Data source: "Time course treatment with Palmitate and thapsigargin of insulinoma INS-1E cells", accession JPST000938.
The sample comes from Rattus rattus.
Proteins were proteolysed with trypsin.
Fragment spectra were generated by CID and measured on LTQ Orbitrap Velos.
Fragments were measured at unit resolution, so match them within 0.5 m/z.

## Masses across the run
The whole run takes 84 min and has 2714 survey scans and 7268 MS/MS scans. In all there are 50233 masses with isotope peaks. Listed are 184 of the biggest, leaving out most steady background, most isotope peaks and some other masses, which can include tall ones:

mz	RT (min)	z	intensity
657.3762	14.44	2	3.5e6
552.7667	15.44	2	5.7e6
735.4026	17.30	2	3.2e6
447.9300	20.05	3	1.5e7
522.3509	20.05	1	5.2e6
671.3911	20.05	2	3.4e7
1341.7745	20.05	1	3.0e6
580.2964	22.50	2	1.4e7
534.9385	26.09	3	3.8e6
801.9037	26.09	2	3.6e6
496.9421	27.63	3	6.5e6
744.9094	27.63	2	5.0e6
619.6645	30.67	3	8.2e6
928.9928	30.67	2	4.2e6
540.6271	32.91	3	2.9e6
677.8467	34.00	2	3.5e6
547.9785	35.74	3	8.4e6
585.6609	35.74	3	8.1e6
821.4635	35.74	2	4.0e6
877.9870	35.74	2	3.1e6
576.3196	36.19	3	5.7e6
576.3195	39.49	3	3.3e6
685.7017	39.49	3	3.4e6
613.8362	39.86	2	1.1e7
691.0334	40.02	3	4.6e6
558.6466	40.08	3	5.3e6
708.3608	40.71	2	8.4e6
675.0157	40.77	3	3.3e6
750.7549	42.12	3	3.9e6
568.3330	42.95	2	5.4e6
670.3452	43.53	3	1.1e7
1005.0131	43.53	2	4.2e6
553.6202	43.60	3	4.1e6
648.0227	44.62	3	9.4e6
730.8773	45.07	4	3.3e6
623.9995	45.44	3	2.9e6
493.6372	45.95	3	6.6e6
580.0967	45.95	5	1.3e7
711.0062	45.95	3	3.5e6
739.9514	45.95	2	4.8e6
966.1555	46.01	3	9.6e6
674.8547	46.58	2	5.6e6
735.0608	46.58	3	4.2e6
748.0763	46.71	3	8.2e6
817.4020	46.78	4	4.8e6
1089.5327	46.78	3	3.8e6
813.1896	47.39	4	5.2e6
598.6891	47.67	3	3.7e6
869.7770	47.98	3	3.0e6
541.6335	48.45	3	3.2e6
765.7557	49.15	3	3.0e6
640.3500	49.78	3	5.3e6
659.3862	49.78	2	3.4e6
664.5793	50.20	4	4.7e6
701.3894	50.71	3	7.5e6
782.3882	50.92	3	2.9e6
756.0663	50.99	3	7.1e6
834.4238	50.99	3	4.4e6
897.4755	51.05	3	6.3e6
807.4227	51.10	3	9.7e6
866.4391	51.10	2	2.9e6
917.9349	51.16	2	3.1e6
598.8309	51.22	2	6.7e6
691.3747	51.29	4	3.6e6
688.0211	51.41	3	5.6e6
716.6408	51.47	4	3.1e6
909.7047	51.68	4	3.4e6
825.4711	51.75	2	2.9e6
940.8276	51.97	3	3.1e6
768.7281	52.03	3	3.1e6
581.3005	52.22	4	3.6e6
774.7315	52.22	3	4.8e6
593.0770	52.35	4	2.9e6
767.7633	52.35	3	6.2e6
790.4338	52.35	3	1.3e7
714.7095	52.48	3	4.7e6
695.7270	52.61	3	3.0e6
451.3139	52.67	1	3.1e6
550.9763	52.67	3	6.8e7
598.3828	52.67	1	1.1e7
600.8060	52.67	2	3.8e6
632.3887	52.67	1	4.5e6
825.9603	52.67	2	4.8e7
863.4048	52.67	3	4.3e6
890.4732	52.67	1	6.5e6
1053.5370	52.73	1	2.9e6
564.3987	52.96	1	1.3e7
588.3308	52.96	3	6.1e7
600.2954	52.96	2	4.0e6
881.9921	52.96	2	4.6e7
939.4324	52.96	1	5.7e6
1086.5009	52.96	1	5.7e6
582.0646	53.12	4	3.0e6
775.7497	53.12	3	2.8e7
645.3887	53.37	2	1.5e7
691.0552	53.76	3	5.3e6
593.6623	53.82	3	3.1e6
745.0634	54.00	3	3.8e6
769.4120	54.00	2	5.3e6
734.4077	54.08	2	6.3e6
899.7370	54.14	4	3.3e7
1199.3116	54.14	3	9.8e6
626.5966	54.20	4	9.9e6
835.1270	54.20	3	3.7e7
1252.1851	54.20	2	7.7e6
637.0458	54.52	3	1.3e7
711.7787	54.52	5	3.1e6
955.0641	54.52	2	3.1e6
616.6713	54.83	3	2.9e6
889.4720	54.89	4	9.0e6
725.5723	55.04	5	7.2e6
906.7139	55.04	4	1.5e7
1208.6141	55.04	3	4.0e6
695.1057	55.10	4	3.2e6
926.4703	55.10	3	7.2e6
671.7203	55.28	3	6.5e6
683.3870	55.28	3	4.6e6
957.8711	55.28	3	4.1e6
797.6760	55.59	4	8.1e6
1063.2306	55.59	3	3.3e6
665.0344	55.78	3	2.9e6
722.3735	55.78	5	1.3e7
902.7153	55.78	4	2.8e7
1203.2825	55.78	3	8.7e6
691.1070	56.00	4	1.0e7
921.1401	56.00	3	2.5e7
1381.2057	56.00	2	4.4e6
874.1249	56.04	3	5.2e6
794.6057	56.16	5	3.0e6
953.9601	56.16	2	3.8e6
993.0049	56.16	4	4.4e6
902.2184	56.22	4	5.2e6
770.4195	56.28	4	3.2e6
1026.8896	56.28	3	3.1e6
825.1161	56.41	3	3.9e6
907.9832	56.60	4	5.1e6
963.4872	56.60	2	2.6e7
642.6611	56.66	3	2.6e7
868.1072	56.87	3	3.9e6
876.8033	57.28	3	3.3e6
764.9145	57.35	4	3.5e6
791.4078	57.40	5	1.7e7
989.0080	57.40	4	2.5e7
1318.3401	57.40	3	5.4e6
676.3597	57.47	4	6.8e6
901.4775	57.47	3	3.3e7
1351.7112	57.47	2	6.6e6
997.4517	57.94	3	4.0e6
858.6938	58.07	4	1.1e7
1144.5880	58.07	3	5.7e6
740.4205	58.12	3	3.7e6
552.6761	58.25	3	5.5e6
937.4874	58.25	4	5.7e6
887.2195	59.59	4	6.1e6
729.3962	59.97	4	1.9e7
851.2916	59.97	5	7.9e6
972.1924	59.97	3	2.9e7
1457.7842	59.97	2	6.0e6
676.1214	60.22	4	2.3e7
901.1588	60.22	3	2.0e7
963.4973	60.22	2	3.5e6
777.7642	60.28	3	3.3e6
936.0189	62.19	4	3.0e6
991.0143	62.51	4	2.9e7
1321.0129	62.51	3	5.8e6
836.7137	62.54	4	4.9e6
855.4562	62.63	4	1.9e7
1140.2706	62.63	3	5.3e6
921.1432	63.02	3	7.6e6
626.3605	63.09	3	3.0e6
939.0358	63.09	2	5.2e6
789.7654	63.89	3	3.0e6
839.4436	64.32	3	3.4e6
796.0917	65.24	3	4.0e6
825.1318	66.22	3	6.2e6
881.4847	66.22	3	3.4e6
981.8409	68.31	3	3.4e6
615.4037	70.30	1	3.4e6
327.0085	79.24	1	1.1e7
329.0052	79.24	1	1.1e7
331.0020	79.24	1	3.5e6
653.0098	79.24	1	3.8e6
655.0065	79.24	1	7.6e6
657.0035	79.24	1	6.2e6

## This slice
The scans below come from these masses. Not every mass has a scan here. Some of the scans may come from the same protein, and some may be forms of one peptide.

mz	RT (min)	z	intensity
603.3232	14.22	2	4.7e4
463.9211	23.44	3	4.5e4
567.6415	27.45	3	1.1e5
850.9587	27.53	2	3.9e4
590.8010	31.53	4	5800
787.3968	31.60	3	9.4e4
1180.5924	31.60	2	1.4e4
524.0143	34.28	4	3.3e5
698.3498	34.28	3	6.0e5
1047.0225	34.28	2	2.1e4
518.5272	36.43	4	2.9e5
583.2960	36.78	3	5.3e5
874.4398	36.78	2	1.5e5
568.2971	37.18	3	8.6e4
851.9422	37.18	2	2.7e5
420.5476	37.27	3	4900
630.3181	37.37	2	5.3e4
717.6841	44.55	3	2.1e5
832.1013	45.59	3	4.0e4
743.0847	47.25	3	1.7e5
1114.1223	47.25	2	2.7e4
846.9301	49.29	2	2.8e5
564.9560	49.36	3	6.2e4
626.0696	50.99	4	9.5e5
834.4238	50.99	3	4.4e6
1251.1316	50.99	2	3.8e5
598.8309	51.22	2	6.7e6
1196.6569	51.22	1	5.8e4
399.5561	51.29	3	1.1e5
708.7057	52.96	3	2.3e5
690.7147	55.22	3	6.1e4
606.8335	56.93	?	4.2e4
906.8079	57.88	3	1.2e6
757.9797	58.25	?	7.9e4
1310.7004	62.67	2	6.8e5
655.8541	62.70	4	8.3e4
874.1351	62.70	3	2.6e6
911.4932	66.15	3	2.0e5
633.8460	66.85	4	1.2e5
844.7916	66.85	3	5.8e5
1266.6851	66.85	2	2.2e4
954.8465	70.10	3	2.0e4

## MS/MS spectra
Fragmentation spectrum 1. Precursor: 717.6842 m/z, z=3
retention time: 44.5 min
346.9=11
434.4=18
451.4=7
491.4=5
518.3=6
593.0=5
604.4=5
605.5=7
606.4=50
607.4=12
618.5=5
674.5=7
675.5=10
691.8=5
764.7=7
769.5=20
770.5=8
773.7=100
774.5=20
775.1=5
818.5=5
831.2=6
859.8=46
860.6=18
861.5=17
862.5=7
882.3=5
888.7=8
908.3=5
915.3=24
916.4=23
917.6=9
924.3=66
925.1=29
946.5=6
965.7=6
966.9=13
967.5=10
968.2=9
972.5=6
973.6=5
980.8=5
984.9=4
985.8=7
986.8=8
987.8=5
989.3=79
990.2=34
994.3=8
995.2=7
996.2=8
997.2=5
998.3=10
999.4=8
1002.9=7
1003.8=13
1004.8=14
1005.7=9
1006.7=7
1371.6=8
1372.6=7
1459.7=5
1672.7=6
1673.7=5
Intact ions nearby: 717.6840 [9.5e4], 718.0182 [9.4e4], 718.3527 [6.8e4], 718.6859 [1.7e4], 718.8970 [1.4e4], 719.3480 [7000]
Fragment matches: 346.9 [y5²⁺], 434.4 [b1], 491.4 [b2], 606.4 [b3], 607.4 [b3 isotope], 618.5 [y10²⁺], 674.5 [y5-H2O], 675.5 [y5-NH3], 769.5 [b4], 770.5 [b4 isotope], 773.7 [y12²⁺], 831.2 [y13²⁺], 859.8 [y14²⁺], 882.3 [b12²⁺], 989.3 [b14²⁺], 1459.7 [b10]
Best match: (+304.21)-EGDYFTQQGEFRVDR (99%)
Source protein: dolichyl-diphosphooligosaccharide--protein glycotransferase (Stt3b, A0ABK0L9F4, Rattus norvegicus)

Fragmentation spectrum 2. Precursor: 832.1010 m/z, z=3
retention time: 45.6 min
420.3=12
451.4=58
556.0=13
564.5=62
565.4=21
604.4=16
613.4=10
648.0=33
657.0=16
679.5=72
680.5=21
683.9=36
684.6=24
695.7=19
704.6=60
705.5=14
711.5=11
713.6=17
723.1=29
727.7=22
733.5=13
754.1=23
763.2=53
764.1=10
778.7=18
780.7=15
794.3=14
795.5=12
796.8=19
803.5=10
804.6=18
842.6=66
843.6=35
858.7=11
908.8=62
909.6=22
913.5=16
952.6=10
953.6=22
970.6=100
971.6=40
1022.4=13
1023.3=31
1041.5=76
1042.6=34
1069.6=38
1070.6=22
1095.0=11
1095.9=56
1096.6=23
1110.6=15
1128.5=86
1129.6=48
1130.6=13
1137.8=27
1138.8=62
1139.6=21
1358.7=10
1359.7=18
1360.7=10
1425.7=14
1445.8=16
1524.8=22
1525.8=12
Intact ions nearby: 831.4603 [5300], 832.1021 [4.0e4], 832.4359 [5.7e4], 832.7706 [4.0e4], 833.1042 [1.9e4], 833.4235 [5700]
Fragment matches: 420.3 [b1], 451.4 [y1], 556.0 [b8-H2O²⁺], 564.5 [y2], 565.4 [y2 isotope], 604.4 [b9-H2O²⁺], 613.4 [b9²⁺], 648.0 [b10-H2O²⁺], 657.0 [b10²⁺], 679.5 [y3], 680.5 [y3 isotope], 683.9 [y9²⁺], 704.6 [b11-H2O²⁺], 711.5 [b4], 713.6 [b11²⁺], 727.7 [y10²⁺], 754.1 [b12-H2O²⁺], 763.2 [b12²⁺], 842.6 [y4], 843.6 [y4 isotope], 908.8 [b14²⁺], 913.5 [b6], 952.6 [y5-H2O], 970.6 [y5], 971.6 [y5 isotope], 1022.4 [b16²⁺], 1041.5 [b7], 1042.6 [b7 isotope], 1069.6 [y6], 1070.6 [y6 isotope], 1110.6 [b8-H2O], 1128.5 [b8], 1129.6 [b8 isotope], 1425.7 [b11], 1524.8 [b12], 1525.8 [b12 isotope]
Best match: (+304.21)-DM(+15.99)GSTTQSPSLVQYDLK(+304.21) (99%)
Source protein: Ubiquitin associated protein 2-like (Ubap2l, A0A8I5ZUK2, Rattus norvegicus)

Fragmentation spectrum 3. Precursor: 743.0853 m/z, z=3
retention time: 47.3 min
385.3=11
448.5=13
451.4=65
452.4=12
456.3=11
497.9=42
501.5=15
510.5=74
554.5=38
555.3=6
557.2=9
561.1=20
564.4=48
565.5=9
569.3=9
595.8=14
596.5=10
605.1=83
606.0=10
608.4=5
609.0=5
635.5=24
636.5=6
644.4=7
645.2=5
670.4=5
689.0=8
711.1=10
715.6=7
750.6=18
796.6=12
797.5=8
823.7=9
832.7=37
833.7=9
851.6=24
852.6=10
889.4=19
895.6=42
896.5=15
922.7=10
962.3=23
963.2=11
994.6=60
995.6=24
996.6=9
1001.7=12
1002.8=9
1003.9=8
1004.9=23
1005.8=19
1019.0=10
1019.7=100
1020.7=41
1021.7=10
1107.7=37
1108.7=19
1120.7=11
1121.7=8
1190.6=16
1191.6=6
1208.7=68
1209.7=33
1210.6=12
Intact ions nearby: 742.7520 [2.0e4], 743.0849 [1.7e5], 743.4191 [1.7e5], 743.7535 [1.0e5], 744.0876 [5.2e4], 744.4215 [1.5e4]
Fragment matches: 451.4 [y1], 452.4 [y1 isotope], 510.5 [y7²⁺], 554.5 [b7²⁺], 561.1 [y8²⁺], 564.4 [y2], 565.5 [y2 isotope], 605.1 [b8²⁺], 608.4 [y9-H2O²⁺], 635.5 [y3], 636.5 [y3 isotope], 644.4 [b9-H2O²⁺], 689.0 [b10²⁺], 750.6 [y4], 823.7 [b13-H2O²⁺], 832.7 [b13²⁺], 851.6 [y5], 852.6 [y5 isotope], 895.6 [b5], 896.5 [b5 isotope], 922.7 [y6], 994.6 [b6], 995.6 [b6 isotope], 1001.7 [y7-H2O], 1002.8 [y7-H2O isotope], 1019.7 [y7], 1020.7 [y7 isotope], 1107.7 [b7], 1108.7 [b7 isotope], 1120.7 [y8], 1121.7 [y8 isotope], 1208.7 [b8], 1209.7 [b8 isotope]
Best match: (+304.21)-QM(+15.99)TDVVLTPATDALK(+304.21) (99%)
Source protein: Nuclear pore complex protein Nup93 (Nup93, Q66HC5, Rattus norvegicus)

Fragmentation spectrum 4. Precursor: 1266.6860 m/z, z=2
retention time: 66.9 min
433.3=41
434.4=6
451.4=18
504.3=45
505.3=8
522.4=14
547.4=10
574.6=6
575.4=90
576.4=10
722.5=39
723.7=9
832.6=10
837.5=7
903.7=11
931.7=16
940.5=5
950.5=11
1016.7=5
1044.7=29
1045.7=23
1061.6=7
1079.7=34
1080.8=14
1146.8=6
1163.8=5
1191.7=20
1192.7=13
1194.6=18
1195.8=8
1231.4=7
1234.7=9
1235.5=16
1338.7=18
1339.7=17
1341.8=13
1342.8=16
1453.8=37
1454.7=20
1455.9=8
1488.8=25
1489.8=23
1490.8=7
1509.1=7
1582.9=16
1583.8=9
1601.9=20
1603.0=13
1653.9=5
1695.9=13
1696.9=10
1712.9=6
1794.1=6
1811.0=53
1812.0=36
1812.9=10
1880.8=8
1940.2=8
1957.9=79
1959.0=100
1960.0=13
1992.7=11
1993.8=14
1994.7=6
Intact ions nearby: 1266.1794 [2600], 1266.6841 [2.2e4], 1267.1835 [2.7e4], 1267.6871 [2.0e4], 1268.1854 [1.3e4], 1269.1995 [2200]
Fragment matches: 433.3 [b1], 451.4 [y1], 504.3 [b2], 522.4 [y2], 547.4 [a3], 575.4 [b3], 576.4 [b3 isotope], 722.5 [y4], 723.7 [y4 isotope], 832.6 [b5], 837.5 [y5], 903.7 [a6], 931.7 [b6], 950.5 [y6], 1016.7 [a7], 1044.7 [b7], 1045.7 [b7 isotope], 1061.6 [y7-H2O], 1079.7 [y7], 1080.8 [y7 isotope], 1163.8 [a8], 1191.7 [b8], 1192.7 [b8 isotope], 1194.6 [y8], 1195.8 [y8 isotope], 1338.7 [b9], 1339.7 [b9 isotope], 1341.8 [y9], 1453.8 [b10], 1454.7 [b10 isotope], 1488.8 [y10], 1489.8 [y10 isotope], 1582.9 [b11], 1583.8 [b11 isotope], 1601.9 [y11], 1603.0 [y11 isotope], 1695.9 [b12], 1696.9 [b12 isotope], 1794.1 [b13-NH3], 1811.0 [b13], 1812.0 [b13 isotope], 1880.8 [b14-NH3], 1957.9 [y14], 1959.0 [y14 isotope]
Best match: (+304.21)-QAAPC(+57.02)VLFFDELDSIAK(+304.21) (99%)
Source protein: Transitional endoplasmic reticulum ATPase (Vcp, P46462, Rattus norvegicus)

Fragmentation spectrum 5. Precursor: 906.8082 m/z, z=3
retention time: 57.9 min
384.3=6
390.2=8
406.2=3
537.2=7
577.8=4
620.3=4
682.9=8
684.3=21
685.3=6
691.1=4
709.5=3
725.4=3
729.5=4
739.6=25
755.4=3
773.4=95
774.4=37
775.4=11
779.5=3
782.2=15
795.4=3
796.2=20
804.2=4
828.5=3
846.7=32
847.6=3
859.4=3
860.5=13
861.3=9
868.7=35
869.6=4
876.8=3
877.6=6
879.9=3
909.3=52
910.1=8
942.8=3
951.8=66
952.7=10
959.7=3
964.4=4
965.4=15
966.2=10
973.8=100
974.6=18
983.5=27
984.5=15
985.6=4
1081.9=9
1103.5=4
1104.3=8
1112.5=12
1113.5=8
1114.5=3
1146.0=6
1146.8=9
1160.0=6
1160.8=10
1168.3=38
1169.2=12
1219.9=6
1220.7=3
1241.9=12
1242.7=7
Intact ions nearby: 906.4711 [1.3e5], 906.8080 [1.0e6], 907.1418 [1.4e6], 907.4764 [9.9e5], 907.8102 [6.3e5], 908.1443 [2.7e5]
Fragment matches: no assignments
Best match: none found

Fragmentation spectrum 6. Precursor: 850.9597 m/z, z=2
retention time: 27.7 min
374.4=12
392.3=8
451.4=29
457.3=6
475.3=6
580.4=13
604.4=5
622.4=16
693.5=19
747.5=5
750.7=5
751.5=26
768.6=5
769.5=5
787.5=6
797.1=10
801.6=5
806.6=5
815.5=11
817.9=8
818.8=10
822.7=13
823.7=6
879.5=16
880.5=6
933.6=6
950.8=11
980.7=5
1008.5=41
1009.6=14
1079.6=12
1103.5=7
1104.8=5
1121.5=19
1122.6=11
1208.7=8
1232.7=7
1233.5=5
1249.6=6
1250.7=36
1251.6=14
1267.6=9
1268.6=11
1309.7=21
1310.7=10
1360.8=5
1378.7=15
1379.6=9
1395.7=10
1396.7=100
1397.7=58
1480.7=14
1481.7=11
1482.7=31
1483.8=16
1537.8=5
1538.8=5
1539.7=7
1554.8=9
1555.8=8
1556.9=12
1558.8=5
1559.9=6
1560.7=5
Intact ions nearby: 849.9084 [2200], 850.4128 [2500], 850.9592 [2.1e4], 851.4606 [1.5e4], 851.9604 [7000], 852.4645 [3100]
Fragment matches: 392.3 [b1], 451.4 [y1], 475.3 [b2-H2O], 580.4 [y2], 604.4 [b3-H2O], 622.4 [b3], 693.5 [y3], 751.5 [b4], 822.7 [y4], 823.7 [y4 isotope], 879.5 [b5], 880.5 [b5 isotope], 933.6 [y5-NH3], 950.8 [y5], 1008.5 [b6], 1009.6 [b6 isotope], 1079.6 [y6], 1103.5 [b7-H2O], 1121.5 [b7], 1122.6 [b7 isotope], 1208.7 [y7], 1232.7 [b8-H2O], 1250.7 [b8], 1251.6 [b8 isotope], 1309.7 [y8], 1310.7 [y8 isotope]
Best match: (+304.21)-STEEQELEK(+304.21) (99%)
Source protein: TPX2, microtubule-associated protein homolog (Xenopus laevis) (Predicted), isoform CRA_a (Tpx2, A6KHR8, Rattus norvegicus)

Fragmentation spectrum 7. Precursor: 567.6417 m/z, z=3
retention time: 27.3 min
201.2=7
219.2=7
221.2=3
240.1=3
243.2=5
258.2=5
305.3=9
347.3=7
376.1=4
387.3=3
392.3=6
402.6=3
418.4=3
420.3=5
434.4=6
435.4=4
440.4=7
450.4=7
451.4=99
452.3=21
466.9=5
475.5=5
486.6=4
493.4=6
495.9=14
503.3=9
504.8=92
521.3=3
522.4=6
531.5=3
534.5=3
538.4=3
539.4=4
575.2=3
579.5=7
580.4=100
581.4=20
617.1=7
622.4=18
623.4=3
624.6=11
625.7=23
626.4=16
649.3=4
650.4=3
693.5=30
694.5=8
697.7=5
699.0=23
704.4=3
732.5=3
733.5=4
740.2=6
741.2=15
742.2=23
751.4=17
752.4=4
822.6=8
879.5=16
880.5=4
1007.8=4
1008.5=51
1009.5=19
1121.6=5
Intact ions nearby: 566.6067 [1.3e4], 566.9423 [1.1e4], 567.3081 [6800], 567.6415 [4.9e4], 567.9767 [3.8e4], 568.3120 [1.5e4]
Same neutral mass as scan 6, in a different charge state and at about the same time. Recurring here: scan 6's b4, b5, b6, b7, y1, y2, y3 and y4.
Fragment matches: 347.3 [y3²⁺], 392.3 [b1], 434.4 [y1-NH3], 440.4 [b5²⁺], 451.4 [y1], 452.3 [y1 isotope], 493.4 [b2], 495.9 [b6-H2O²⁺], 504.8 [b6²⁺], 580.4 [y2], 581.4 [y2 isotope], 622.4 [b3], 623.4 [b3 isotope], 625.7 [b8²⁺], 693.5 [y3], 694.5 [y3 isotope], 751.4 [b4], 752.4 [b4 isotope], 822.6 [y4], 879.5 [b5], 880.5 [b5 isotope], 1008.5 [b6], 1009.5 [b6 isotope], 1121.6 [b7]
Best match: (+304.21)-STEEQELEK(+304.21) (99%)
Source protein: TPX2, microtubule-associated protein homolog (Xenopus laevis) (Predicted), isoform CRA_a (Tpx2, A6KHR8, Rattus norvegicus)

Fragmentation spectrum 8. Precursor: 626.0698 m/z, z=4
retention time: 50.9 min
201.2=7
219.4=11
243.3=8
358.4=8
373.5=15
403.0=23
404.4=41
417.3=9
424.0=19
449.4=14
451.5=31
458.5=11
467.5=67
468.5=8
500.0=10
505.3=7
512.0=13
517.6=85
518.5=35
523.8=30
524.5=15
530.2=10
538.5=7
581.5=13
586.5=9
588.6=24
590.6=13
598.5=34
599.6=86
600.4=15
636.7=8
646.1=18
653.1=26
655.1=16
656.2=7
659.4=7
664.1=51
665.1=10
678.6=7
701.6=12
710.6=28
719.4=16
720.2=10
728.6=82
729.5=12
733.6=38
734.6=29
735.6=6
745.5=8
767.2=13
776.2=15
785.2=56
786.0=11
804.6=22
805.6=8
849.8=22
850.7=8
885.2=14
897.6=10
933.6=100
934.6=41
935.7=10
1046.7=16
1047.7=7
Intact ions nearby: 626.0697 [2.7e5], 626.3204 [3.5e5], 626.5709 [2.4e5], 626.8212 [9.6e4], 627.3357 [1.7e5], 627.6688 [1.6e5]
Fragment matches: 373.5 [y3²⁺], 404.4 [b1], 424.0 [y4²⁺], 451.5 [y1], 467.5 [y5²⁺ or b6²⁺], 517.6 [b2], 518.5 [b2 isotope], 586.5 [b3-H2O], 588.6 [b8²⁺], 598.5 [y2], 599.6 [y7²⁺], 653.1 [b9²⁺], 655.1 [y8-H2O²⁺], 664.1 [y8²⁺], 728.6 [y9²⁺], 733.6 [b4], 745.5 [y3], 776.2 [b11-H2O²⁺ or y10-H2O²⁺], 785.2 [y10²⁺ or b11²⁺], 804.6 [b5], 805.6 [b5 isotope], 849.8 [y11²⁺], 885.2 [y12²⁺], 933.6 [y5 or b6], 1046.7 [b7], 1047.7 [b7 isotope]
Best match: (+304.21)-VISEAELEEYTSTM(+15.99)M(+15.99)K(+304.21) (99%)
Source protein: Secretagogin (Scgn, F1LN07, Rattus norvegicus)

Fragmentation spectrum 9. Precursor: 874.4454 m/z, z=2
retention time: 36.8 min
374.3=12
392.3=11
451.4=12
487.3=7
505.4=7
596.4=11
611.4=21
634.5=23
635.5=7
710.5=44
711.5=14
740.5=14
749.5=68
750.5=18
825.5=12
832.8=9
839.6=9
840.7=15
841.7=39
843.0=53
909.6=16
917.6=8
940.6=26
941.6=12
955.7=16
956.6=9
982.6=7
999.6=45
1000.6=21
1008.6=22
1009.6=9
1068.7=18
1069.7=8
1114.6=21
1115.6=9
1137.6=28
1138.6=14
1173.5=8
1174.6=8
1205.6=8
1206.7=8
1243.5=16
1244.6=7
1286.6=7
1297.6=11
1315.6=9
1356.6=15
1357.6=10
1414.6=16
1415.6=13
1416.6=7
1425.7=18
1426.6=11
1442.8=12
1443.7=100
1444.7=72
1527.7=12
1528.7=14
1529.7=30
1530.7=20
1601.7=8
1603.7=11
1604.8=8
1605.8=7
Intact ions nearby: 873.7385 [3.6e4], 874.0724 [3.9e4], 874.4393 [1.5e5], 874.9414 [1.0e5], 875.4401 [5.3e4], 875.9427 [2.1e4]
Fragment matches: 392.3 [b1], 451.4 [y1], 487.3 [b2-H2O], 505.4 [b2], 611.4 [y2], 634.5 [b3], 635.5 [b3 isotope], 740.5 [y3], 749.5 [b4], 750.5 [b4 isotope], 839.6 [y4], 909.6 [b5], 982.6 [y5-NH3], 999.6 [y5], 1000.6 [y5 isotope], 1008.6 [b6], 1009.6 [b6 isotope], 1114.6 [y6], 1115.6 [y6 isotope], 1137.6 [b7], 1138.6 [b7 isotope], 1243.5 [y7], 1244.6 [y7 isotope], 1297.6 [b8], 1356.6 [y8], 1357.6 [y8 isotope]
Best match: (+304.21)-SLEDC(+57.02)VEC(+57.02)K(+304.21) (99%)
Source protein: Rho GTPase-activating protein 35 (Arhgap35, P81128, Rattus norvegicus)

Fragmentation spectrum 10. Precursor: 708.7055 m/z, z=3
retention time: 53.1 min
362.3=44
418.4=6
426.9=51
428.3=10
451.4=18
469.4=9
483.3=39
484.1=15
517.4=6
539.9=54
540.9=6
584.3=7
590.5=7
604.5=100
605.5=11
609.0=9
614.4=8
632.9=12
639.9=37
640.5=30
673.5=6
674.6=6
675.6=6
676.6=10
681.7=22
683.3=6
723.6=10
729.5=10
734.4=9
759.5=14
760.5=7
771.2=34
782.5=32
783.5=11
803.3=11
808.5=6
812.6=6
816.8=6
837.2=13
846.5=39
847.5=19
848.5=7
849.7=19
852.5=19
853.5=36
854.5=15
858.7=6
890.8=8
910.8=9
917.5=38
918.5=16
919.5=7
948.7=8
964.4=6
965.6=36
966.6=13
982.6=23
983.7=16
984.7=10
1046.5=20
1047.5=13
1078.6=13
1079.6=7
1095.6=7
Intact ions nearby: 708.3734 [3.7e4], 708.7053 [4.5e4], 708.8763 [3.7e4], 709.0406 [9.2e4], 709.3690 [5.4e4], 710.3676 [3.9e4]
Fragment matches: 362.3 [b3²⁺], 426.9 [b4²⁺], 483.3 [b5²⁺], 539.9 [b6²⁺], 590.5 [b2-H2O], 604.5 [b7²⁺], 639.9 [b8²⁺], 759.5 [y7], 846.5 [y8], 847.5 [y8 isotope], 852.5 [b4], 890.8 [b13²⁺], 917.5 [y9], 918.5 [y9 isotope], 965.6 [b5], 966.6 [b5 isotope], 1046.5 [y10], 1047.5 [y10 isotope], 1078.6 [b6], 1079.6 [b6 isotope]
Best match: (+304.21)-RFDEILEASD(-18.01)GIM(+15.99)VAR (80%) / (+304.21)-RFDEILEAS(-18.01)DGIM(+15.99)VAR (5%)
Source protein: Pyruvate kinase PKM (Pkm, P11980, Rattus norvegicus)

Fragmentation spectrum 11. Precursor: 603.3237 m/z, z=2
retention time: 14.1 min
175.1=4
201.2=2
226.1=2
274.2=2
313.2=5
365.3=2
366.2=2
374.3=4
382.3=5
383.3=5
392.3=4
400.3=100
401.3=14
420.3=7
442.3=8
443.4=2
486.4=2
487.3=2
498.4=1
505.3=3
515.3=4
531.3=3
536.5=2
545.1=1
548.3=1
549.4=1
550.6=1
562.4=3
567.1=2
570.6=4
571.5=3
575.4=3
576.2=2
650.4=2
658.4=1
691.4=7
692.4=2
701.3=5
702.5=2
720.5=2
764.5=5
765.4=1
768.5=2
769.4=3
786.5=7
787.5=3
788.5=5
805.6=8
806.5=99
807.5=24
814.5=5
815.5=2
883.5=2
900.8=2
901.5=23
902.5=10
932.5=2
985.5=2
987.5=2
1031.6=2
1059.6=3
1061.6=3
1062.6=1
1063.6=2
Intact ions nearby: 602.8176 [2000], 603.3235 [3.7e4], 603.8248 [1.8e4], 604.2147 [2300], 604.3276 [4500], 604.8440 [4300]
Fragment matches: 175.1 [y1], 382.3 [y3-H2O], 392.3 [b1], 400.3 [y3], 401.3 [y3 isotope], 487.3 [b2-H2O], 505.3 [b2], 515.3 [y4], 562.4 [b3], 691.4 [b4], 692.4 [b4 isotope], 701.3 [y6], 702.5 [y6 isotope], 788.5 [b5-H2O], 806.5 [b5], 807.5 [b5 isotope], 814.5 [y7], 815.5 [y7 isotope], 1031.6 [b7]
Best match: (+304.21)-SLGEDPQR (99%)
Source protein: GTP cyclohydrolase 1 (Gch1, P22288, Rattus norvegicus)

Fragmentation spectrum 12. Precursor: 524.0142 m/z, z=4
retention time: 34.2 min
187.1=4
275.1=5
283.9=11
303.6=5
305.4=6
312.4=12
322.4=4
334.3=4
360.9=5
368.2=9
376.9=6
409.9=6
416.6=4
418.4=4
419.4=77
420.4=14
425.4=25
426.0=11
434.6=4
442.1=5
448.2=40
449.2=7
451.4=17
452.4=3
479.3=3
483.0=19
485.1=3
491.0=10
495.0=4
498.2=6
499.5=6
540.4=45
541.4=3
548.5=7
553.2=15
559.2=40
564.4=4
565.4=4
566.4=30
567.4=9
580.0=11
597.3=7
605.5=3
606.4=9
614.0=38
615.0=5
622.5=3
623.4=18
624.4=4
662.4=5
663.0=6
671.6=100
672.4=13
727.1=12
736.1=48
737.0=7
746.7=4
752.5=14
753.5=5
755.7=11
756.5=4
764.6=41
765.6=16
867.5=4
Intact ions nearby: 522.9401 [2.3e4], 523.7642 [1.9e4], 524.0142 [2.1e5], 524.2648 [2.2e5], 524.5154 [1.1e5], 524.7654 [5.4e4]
Fragment matches: 283.9 [b2²⁺], 312.4 [b3²⁺], 419.4 [b1], 420.4 [b1 isotope], 425.4 [y4²⁺], 448.2 [y8³⁺], 451.4 [y1], 452.4 [y1 isotope], 483.0 [y5²⁺], 491.0 [y9³⁺], 540.4 [y6²⁺], 559.2 [y11³⁺], 564.4 [y2], 565.4 [b7²⁺], 566.4 [b2], 567.4 [b2 isotope], 606.4 [b3-NH3], 614.0 [y7²⁺], 623.4 [b3], 624.4 [b3 isotope], 671.6 [y8²⁺], 727.1 [y9-H2O²⁺], 736.1 [y9²⁺], 752.5 [b4], 753.5 [b4 isotope], 764.6 [y10²⁺], 867.5 [b5]
Best match: (+304.21)-NFGEDM(+15.99)DDERLK(+304.21) (99%)
Source protein: Polyadenylate-binding protein 1 (Pabpc1, Q9EPH8, Rattus norvegicus)

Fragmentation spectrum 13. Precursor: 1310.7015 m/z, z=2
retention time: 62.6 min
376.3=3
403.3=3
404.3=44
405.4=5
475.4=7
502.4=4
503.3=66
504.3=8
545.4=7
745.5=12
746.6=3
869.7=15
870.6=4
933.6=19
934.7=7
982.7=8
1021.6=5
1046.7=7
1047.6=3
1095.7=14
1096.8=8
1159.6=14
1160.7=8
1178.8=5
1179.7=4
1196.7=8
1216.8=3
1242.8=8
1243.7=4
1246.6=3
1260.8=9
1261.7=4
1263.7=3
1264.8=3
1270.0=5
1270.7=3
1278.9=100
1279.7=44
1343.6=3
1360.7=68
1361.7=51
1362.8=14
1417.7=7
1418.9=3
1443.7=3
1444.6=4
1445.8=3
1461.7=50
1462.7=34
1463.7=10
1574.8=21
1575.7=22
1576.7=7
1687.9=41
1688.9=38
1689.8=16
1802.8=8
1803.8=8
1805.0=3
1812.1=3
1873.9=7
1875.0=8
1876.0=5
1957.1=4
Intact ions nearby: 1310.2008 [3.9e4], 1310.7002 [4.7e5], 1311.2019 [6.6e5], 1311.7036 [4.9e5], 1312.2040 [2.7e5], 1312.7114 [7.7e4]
Fragment matches: 376.3 [a1], 404.3 [b1], 405.4 [b1 isotope], 475.4 [a2], 503.3 [b2], 504.3 [b2 isotope], 545.4 [y5], 745.5 [y7], 746.6 [y7 isotope], 933.6 [b6], 934.7 [b6 isotope], 1021.6 [y9], 1046.7 [b7], 1047.6 [b7 isotope], 1159.6 [b8], 1160.7 [b8 isotope], 1242.8 [b9-H2O], 1243.7 [b9-H2O isotope], 1246.6 [y11-NH3], 1260.8 [b9], 1261.7 [b9 isotope], 1263.7 [y11], 1343.6 [y12-NH3], 1360.7 [y12], 1361.7 [y12 isotope], 1443.7 [y13-H2O], 1444.6 [y13-NH3], 1445.8 [y13-NH3 isotope], 1461.7 [y13], 1462.7 [y13 isotope], 1574.8 [y14], 1575.7 [y14 isotope], 1687.9 [y15], 1688.9 [y15 isotope], 1802.8 [y16], 1803.8 [y16 isotope], 1873.9 [y17], 1875.0 [y17 isotope]
Best match: (+304.21)-VVPM(+15.99)ADIITPNQFEAELLSGR (99%)
Source protein: Pyridoxal kinase (Pdxk, O35331, Rattus norvegicus)

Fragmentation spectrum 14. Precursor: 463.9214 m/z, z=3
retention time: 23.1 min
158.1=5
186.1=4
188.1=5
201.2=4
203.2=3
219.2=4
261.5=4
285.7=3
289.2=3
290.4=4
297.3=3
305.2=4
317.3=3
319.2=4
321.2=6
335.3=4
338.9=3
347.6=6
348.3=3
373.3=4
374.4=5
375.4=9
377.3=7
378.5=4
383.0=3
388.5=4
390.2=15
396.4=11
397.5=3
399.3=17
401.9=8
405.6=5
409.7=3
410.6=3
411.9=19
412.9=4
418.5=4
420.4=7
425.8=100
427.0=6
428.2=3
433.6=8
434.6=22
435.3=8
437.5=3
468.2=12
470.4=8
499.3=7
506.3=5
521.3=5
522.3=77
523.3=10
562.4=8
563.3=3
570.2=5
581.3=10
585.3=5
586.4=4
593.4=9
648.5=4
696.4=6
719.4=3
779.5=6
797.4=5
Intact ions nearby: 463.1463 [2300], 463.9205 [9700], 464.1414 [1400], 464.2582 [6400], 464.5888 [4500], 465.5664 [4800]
Fragment matches: 390.2 [b4-H2O²⁺], 399.3 [b4²⁺], 425.8 [b5-H2O²⁺], 434.6 [b5²⁺], 522.3 [y2], 523.3 [y2 isotope], 593.4 [y3], 797.4 [b4]
Best match: (+304.21)-M(+15.99)SEEAAK(+304.21) (80%)
Source protein: non-specific serine/threonine protein kinase (Nek1, D3ZB99, Rattus norvegicus), if the peptide is right

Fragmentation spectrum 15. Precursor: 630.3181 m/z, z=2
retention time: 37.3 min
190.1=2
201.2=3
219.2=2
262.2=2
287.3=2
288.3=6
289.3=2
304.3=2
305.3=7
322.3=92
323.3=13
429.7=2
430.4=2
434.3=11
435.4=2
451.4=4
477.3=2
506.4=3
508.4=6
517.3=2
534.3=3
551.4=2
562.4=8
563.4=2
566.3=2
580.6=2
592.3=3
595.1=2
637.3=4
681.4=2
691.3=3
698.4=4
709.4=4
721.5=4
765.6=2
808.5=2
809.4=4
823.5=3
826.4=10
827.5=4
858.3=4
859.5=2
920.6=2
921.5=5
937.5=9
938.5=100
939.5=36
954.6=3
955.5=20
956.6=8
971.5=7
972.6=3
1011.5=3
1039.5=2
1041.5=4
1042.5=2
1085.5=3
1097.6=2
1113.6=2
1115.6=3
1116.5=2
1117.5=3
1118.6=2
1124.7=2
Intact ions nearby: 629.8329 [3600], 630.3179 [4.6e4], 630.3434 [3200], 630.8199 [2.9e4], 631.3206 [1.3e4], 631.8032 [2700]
Fragment matches: 304.3 [y2-H2O], 305.3 [y2-NH3], 322.3 [y2], 434.3 [b1], 435.4 [b1 isotope], 562.4 [b2], 563.4 [b2 isotope], 698.4 [y5], 709.4 [b3], 808.5 [y6-H2O], 809.4 [y6-NH3], 823.5 [b4], 826.4 [y6], 827.5 [y6 isotope], 921.5 [b5-NH3], 938.5 [b5], 939.5 [b5 isotope], 1085.5 [b6]
Best match: (+304.21)-EQFNDFR (99%)
Source protein: Reticulocalbin-1 (Rcn1, D3ZUB0, Rattus norvegicus)

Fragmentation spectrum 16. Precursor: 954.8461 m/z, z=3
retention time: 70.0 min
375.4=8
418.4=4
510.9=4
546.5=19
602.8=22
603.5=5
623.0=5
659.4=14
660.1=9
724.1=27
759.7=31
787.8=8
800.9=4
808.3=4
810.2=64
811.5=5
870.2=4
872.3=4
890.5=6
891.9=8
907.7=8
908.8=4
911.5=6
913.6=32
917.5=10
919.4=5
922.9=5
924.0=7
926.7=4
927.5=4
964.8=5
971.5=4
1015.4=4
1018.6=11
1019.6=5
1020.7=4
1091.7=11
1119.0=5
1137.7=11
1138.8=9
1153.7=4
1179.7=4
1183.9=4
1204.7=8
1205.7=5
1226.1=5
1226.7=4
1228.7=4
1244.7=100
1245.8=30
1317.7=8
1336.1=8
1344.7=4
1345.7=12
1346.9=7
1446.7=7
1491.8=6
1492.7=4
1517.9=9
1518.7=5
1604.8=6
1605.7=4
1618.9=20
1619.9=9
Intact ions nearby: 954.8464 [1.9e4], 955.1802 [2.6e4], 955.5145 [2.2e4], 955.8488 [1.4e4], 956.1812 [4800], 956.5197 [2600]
Fragment matches: 375.4 [y3], 546.5 [b8²⁺], 602.8 [b9²⁺], 623.0 [y11²⁺], 659.4 [b10²⁺], 724.1 [b11²⁺], 759.7 [b12²⁺], 808.3 [b5], 810.2 [b13²⁺], 907.7 [b6], 908.8 [b6 isotope], 917.5 [y8], 1018.6 [y9], 1019.6 [y9 isotope], 1091.7 [b8], 1204.7 [b9], 1205.7 [b9 isotope], 1226.7 [y11-H2O], 1244.7 [y11], 1245.8 [y11 isotope], 1317.7 [b10], 1344.7 [b23²⁺], 1345.7 [y12], 1346.9 [y12 isotope], 1517.9 [b12], 1518.7 [b12 isotope], 1618.9 [b13], 1619.9 [b13 isotope]
Best match: (+304.21)-M(+15.99)GVEAVLALLEATPETP(+15.99)AC(+57.02)VVSLR (60%)
Source protein: ATP-dependent 6-phosphofructokinase, platelet type (Pfkp, P47860, Rattus norvegicus), if the peptide is right

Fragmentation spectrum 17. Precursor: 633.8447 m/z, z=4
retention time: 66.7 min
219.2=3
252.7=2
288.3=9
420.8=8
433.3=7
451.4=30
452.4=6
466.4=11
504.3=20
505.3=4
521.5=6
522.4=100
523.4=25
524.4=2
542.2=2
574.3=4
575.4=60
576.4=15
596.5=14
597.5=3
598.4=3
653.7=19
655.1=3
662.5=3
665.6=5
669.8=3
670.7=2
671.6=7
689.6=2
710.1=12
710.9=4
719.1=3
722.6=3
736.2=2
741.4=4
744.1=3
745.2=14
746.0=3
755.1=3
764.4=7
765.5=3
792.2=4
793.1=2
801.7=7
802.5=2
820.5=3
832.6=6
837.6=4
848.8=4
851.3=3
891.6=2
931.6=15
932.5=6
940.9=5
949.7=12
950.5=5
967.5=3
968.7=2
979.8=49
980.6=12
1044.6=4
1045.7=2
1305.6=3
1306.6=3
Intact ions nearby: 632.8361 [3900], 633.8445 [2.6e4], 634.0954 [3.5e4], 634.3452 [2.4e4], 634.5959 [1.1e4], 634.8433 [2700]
The same neutral mass as scan 4, at another charge and at about the same time. Shared peaks include scan 4's b3, b5, b6, b7, y1, y2, y4 and y5.
Fragment matches: 288.3 [b3²⁺], 433.3 [b1], 451.4 [y1], 452.4 [y1 isotope], 466.4 [b6²⁺], 504.3 [b2], 505.3 [b2 isotope], 522.4 [y2], 523.4 [y2 isotope], 575.4 [b3], 576.4 [b3 isotope], 596.5 [b8²⁺], 671.6 [y9²⁺], 722.6 [y4], 745.2 [y10²⁺], 801.7 [y11²⁺], 832.6 [b5], 837.6 [y5], 851.3 [y12²⁺], 931.6 [b6], 949.7 [b14²⁺], 979.8 [y14²⁺], 1044.6 [b7], 1045.7 [b7 isotope]
Best match: (+304.21)-QAAPC(+57.02)VLFFDELDSIAK(+304.21) (99%)
Source protein: Transitional endoplasmic reticulum ATPase (Vcp, P46462, Rattus norvegicus)

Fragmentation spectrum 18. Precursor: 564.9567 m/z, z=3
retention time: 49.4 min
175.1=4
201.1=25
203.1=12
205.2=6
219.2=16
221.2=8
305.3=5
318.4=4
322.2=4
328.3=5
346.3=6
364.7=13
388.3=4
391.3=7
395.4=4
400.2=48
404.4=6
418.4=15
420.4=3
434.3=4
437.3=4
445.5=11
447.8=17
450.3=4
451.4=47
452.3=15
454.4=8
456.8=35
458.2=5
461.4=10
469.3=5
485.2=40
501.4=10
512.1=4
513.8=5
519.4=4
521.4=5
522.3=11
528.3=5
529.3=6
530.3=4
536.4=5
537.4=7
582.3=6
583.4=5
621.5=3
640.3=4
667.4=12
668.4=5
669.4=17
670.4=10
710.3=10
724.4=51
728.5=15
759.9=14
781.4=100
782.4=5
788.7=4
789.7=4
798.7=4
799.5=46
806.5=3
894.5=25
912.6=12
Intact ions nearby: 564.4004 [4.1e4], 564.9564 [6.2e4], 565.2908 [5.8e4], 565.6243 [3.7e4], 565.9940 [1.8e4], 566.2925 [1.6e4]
Fragment matches: 175.1 [y1], 219.2 [y3²⁺], 364.7 [b3²⁺], 391.3 [y7²⁺], 400.2 [b4²⁺], 418.4 [b1], 437.3 [y3], 447.8 [y8²⁺], 456.8 [b5²⁺], 485.2 [b6²⁺], 513.8 [b7²⁺], 537.4 [a2], 667.4 [y5], 668.4 [y5 isotope], 710.3 [b10²⁺ or b3-H2O], 724.4 [y6], 728.5 [b3], 759.9 [b11²⁺], 781.4 [y7], 782.4 [y7 isotope], 799.5 [b4], 894.5 [y8], 912.6 [b5]
Best match: (+304.21)-LM(+15.99)YAIGGDDYVR (99%)
Source protein: Prenylcysteine oxidase 1 (Pcyox1, Q99ML5, Rattus norvegicus)

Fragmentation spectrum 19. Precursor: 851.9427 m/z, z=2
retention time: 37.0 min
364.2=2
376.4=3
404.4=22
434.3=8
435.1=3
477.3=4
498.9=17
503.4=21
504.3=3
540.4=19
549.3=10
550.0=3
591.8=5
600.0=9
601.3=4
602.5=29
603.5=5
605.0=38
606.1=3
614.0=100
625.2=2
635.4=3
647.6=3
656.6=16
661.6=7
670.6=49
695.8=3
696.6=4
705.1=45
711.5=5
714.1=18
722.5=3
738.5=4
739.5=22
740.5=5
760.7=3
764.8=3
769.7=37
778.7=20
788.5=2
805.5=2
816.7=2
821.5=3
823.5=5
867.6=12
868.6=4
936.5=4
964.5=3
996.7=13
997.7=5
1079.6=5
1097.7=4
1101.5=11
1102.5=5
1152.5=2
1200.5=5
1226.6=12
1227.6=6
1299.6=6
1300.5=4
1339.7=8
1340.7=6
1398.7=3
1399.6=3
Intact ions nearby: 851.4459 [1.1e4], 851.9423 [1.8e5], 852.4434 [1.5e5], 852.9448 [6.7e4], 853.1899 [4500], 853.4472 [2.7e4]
Fragment matches: 364.2 [y3], 376.4 [a1], 404.4 [b1], 477.3 [y4], 498.9 [b6²⁺], 503.4 [b2], 504.3 [b2 isotope], 540.4 [b7-H2O²⁺], 549.3 [b7²⁺], 602.5 [b3], 603.5 [b3 isotope], 605.0 [b8-H2O²⁺], 614.0 [b8²⁺], 670.6 [b9²⁺], 705.1 [b10-H2O²⁺], 711.5 [a4], 714.1 [b10²⁺], 739.5 [b4], 740.5 [b4 isotope], 778.7 [b11²⁺], 867.6 [b5], 868.6 [b5 isotope], 964.5 [y8], 996.7 [b6], 997.7 [b6 isotope], 1079.6 [b7-H2O], 1097.7 [b7], 1101.5 [y9], 1102.5 [y9 isotope], 1200.5 [y10], 1226.6 [b8], 1227.6 [b8 isotope], 1299.6 [y11], 1300.5 [y11 isotope], 1339.7 [b9], 1340.7 [b9 isotope]
Best match: (+304.21)-VVVHQETEISEE (99%)
Source protein: Protein 4.1 (Epb41, A6ISR5, Rattus norvegicus)

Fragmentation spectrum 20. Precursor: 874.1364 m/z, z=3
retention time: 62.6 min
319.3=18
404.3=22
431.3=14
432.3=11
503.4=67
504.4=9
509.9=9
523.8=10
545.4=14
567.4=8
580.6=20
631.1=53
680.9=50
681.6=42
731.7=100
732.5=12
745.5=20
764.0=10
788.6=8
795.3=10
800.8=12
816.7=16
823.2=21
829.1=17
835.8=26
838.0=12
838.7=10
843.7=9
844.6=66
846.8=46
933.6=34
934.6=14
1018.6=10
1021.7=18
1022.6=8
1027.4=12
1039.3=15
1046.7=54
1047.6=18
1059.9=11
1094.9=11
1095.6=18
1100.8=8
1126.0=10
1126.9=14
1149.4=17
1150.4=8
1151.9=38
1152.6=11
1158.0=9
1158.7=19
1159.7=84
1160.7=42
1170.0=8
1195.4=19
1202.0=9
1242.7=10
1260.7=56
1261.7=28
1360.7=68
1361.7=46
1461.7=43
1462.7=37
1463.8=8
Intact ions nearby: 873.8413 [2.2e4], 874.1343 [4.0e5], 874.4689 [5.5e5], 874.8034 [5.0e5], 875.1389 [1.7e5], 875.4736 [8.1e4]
Same neutral mass as scan 13, at another charge and at about the same time. Shared peaks include scan 13's b7, b8, b9, y5, y7, y9, y12 and y13.
Fragment matches: 319.3 [y3], 404.3 [b1], 432.3 [y4], 503.4 [b2], 504.4 [b2 isotope], 545.4 [y5], 580.6 [b8²⁺], 631.1 [b9²⁺], 680.9 [y12²⁺], 731.7 [y13²⁺], 745.5 [y7], 800.8 [b12²⁺], 844.6 [y15²⁺], 933.6 [b6], 934.6 [b6 isotope], 1018.6 [a7], 1021.7 [y9], 1022.6 [y9 isotope], 1046.7 [b7], 1047.6 [b7 isotope], 1059.9 [y19²⁺], 1100.8 [y20-NH3²⁺], 1151.9 [b18²⁺], 1159.7 [b8], 1160.7 [b8 isotope], 1195.4 [b19²⁺], 1242.7 [b9-H2O], 1260.7 [b9], 1261.7 [b9 isotope], 1360.7 [y12], 1361.7 [y12 isotope], 1461.7 [y13], 1462.7 [y13 isotope]
Best match: (+304.21)-VVPM(+15.99)ADIITPNQFEAELLSGR (99%)
Source protein: Pyridoxal kinase (Pdxk, O35331, Rattus norvegicus)

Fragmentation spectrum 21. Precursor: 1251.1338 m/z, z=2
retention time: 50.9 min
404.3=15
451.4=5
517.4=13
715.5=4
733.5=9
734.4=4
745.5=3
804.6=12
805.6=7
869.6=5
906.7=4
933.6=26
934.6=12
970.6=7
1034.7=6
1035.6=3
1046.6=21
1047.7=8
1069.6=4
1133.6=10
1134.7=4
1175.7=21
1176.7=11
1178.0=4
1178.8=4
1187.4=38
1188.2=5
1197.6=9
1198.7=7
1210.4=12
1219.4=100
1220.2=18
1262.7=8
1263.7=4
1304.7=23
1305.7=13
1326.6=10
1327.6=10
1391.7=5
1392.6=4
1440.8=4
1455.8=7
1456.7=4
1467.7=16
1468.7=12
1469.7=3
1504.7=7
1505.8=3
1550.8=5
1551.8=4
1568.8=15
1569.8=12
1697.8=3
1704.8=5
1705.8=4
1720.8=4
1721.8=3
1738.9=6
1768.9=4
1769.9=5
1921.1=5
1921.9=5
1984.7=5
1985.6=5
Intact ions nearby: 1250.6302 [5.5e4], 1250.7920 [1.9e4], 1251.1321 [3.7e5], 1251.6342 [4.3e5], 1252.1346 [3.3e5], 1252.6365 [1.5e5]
The same neutral mass as scan 8, at another charge and at about the same time. Shared peaks include that scan's b1, b2, b4, b5, b7, y1 and y3.
Fragment matches: 404.3 [b1], 451.4 [y1], 517.4 [b2], 715.5 [b4-H2O], 733.5 [b4], 734.4 [b4 isotope], 745.5 [y3], 804.6 [b5], 805.6 [b5 isotope], 933.6 [b6 or y5], 1034.7 [y6], 1035.6 [y6 isotope], 1046.6 [b7], 1047.7 [b7 isotope], 1175.7 [b8], 1176.7 [b8 isotope], 1197.6 [y7], 1198.7 [y7 isotope], 1304.7 [b9], 1305.7 [b9 isotope], 1326.6 [y8], 1327.6 [y8 isotope], 1455.8 [y9], 1456.7 [y9 isotope], 1467.7 [b10], 1468.7 [b10 isotope], 1568.8 [y10 or b11], 1697.8 [y11], 1738.9 [b13-H2O], 1768.9 [y12], 1769.9 [y12 isotope]
Best match: (+304.21)-VISEAELEEYTSTM(+15.99)M(+15.99)K(+304.21) (99%)
Source protein: Secretagogin (Scgn, F1LN07, Rattus norvegicus)

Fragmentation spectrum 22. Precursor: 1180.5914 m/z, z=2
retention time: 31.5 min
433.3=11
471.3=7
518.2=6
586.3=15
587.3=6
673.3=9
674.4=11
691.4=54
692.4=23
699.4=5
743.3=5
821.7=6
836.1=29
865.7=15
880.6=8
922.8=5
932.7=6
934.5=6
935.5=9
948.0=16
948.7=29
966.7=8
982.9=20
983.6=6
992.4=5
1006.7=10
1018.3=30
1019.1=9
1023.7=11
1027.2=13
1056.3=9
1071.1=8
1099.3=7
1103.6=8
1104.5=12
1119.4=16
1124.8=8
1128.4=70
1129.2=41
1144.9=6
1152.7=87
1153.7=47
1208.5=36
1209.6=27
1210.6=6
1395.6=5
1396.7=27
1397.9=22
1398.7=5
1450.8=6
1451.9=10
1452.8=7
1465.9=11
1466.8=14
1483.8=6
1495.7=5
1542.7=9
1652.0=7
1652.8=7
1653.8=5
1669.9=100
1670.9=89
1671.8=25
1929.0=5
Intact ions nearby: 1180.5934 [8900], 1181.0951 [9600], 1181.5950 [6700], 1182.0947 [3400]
Fragment matches: 433.3 [b1], 673.3 [y7-H2O], 674.4 [y7-NH3], 691.4 [y7], 692.4 [y7 isotope], 865.7 [b2], 948.0 [b12²⁺], 948.7 [b3-H2O], 966.7 [b3], 1006.7 [b4-NH3], 1023.7 [b4], 1027.2 [b14²⁺], 1124.8 [a5], 1128.4 [b16²⁺], 1152.7 [b5], 1153.7 [b5 isotope], 1208.5 [y12], 1209.6 [y12 isotope], 1396.7 [b7], 1397.9 [b7 isotope], 1465.9 [b8-H2O], 1466.8 [b8-NH3], 1483.8 [b8], 1495.7 [y15], 1652.0 [b10-H2O], 1669.9 [b10], 1670.9 [b10 isotope]
Best match: (+304.21)-QK(+304.21)TGEPFSGEPQSASDS (99%)
Source protein: tRNA (guanine(37)-N1)-methyltransferase (Trmt5, A6HC55, Rattus norvegicus)

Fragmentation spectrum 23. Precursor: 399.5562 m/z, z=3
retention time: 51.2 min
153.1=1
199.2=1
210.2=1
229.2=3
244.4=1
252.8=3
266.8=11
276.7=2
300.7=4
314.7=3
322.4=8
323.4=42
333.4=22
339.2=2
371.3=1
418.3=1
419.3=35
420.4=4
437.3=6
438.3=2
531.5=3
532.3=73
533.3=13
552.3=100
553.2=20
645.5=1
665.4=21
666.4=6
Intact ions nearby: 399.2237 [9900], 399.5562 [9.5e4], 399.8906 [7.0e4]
Fragment matches: 266.8 [b2²⁺], 322.4 [y2], 323.4 [b3²⁺], 333.4 [y5²⁺], 419.3 [b1], 420.4 [b1 isotope], 437.3 [y3], 438.3 [y3 isotope], 532.3 [b2], 533.3 [b2 isotope], 552.3 [y4], 553.2 [y4 isotope], 645.5 [b3], 665.4 [y5], 666.4 [y5 isotope]
Best match: (+304.21)-NILDDFR (99%)
Source protein: dolichyl-diphosphooligosaccharide--protein glycotransferase (Stt3b, A0ABK0L9F4, Rattus norvegicus)

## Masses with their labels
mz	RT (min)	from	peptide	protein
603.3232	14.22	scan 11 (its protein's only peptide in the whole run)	(+304.21)-SLGEDPQR	Gch1 (rests on one peptide)
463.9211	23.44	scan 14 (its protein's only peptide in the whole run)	(+304.21)-M(+15.99)SEEAAK(+304.21) (uncertain)	Nek1, if the peptide is right (rests on one peptide)
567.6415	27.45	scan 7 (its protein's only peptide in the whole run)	(+304.21)-STEEQELEK(+304.21)	Tpx2 (rests on one peptide)
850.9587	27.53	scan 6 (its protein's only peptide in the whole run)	(+304.21)-STEEQELEK(+304.21)	Tpx2 (rests on one peptide)
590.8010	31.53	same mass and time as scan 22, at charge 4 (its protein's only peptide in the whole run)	(+304.21)-QK(+304.21)TGEPFSGEPQSASDS	Trmt5 (rests on one peptide)
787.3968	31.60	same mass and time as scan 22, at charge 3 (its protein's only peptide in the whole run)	(+304.21)-QK(+304.21)TGEPFSGEPQSASDS	Trmt5 (rests on one peptide)
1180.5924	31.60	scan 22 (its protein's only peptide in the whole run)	(+304.21)-QK(+304.21)TGEPFSGEPQSASDS	Trmt5 (rests on one peptide)
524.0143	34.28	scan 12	(+304.21)-NFGEDM(+15.99)DDERLK(+304.21)	Pabpc1
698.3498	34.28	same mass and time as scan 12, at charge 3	(+304.21)-NFGEDM(+15.99)DDERLK(+304.21)	Pabpc1
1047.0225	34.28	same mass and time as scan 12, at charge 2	(+304.21)-NFGEDM(+15.99)DDERLK(+304.21)	Pabpc1
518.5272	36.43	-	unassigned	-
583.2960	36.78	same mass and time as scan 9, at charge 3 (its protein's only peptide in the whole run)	(+304.21)-SLEDC(+57.02)VEC(+57.02)K(+304.21)	Arhgap35 (rests on one peptide)
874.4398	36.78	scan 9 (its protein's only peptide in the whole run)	(+304.21)-SLEDC(+57.02)VEC(+57.02)K(+304.21)	Arhgap35 (rests on one peptide)
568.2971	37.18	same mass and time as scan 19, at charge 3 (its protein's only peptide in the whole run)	(+304.21)-VVVHQETEISEE	Epb41 (rests on one peptide)
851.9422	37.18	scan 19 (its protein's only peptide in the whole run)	(+304.21)-VVVHQETEISEE	Epb41 (rests on one peptide)
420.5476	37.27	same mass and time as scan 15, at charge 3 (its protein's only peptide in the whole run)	(+304.21)-EQFNDFR	Rcn1 (rests on one peptide)
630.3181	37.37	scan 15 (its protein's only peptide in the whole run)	(+304.21)-EQFNDFR	Rcn1 (rests on one peptide)
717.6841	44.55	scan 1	(+304.21)-EGDYFTQQGEFRVDR	Stt3b
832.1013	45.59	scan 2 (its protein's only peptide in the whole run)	(+304.21)-DM(+15.99)GSTTQSPSLVQYDLK(+304.21)	Ubap2l (rests on one peptide)
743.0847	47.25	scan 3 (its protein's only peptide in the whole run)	(+304.21)-QM(+15.99)TDVVLTPATDALK(+304.21)	Nup93 (rests on one peptide)
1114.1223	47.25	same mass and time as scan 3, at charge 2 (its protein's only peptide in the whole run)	(+304.21)-QM(+15.99)TDVVLTPATDALK(+304.21)	Nup93 (rests on one peptide)
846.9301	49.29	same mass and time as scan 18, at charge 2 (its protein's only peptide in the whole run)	(+304.21)-LM(+15.99)YAIGGDDYVR	Pcyox1 (rests on one peptide)
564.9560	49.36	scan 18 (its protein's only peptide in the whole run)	(+304.21)-LM(+15.99)YAIGGDDYVR	Pcyox1 (rests on one peptide)
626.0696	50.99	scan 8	(+304.21)-VISEAELEEYTSTM(+15.99)M(+15.99)K(+304.21)	Scgn
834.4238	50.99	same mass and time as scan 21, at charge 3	(+304.21)-VISEAELEEYTSTM(+15.99)M(+15.99)K(+304.21)	Scgn
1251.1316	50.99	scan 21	(+304.21)-VISEAELEEYTSTM(+15.99)M(+15.99)K(+304.21)	Scgn
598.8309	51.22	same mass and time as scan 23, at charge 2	(+304.21)-NILDDFR	Stt3b
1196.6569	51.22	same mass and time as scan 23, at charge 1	(+304.21)-NILDDFR	Stt3b
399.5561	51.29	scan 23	(+304.21)-NILDDFR	Stt3b
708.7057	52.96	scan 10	(+304.21)-RFDEILEASD(-18.01)GIM(+15.99)VAR (site uncertain)	Pkm
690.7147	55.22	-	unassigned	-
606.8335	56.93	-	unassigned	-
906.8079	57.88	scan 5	unassigned	-
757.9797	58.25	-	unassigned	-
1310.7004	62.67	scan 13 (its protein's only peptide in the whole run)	(+304.21)-VVPM(+15.99)ADIITPNQFEAELLSGR	Pdxk (rests on one peptide)
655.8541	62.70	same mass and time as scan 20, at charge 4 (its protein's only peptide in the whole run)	(+304.21)-VVPM(+15.99)ADIITPNQFEAELLSGR	Pdxk (rests on one peptide)
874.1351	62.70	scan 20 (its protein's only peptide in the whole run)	(+304.21)-VVPM(+15.99)ADIITPNQFEAELLSGR	Pdxk (rests on one peptide)
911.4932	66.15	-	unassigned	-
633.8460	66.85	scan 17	(+304.21)-QAAPC(+57.02)VLFFDELDSIAK(+304.21)	Vcp
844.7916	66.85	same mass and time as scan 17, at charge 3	(+304.21)-QAAPC(+57.02)VLFFDELDSIAK(+304.21)	Vcp
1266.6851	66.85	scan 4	(+304.21)-QAAPC(+57.02)VLFFDELDSIAK(+304.21)	Vcp
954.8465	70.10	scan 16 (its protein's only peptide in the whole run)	(+304.21)-M(+15.99)GVEAVLALLEATPETP(+15.99)AC(+57.02)VVSLR (uncertain)	Pfkp, if the peptide is right (rests on one peptide)

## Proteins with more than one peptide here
- Scans 1 and 23: 2 peptides of dolichyl-diphosphooligosaccharide--protein glycotransferase (Stt3b, A0ABK0L9F4, Rattus norvegicus). These scans cover residues 577-583 and 690-704 of its 859 residues.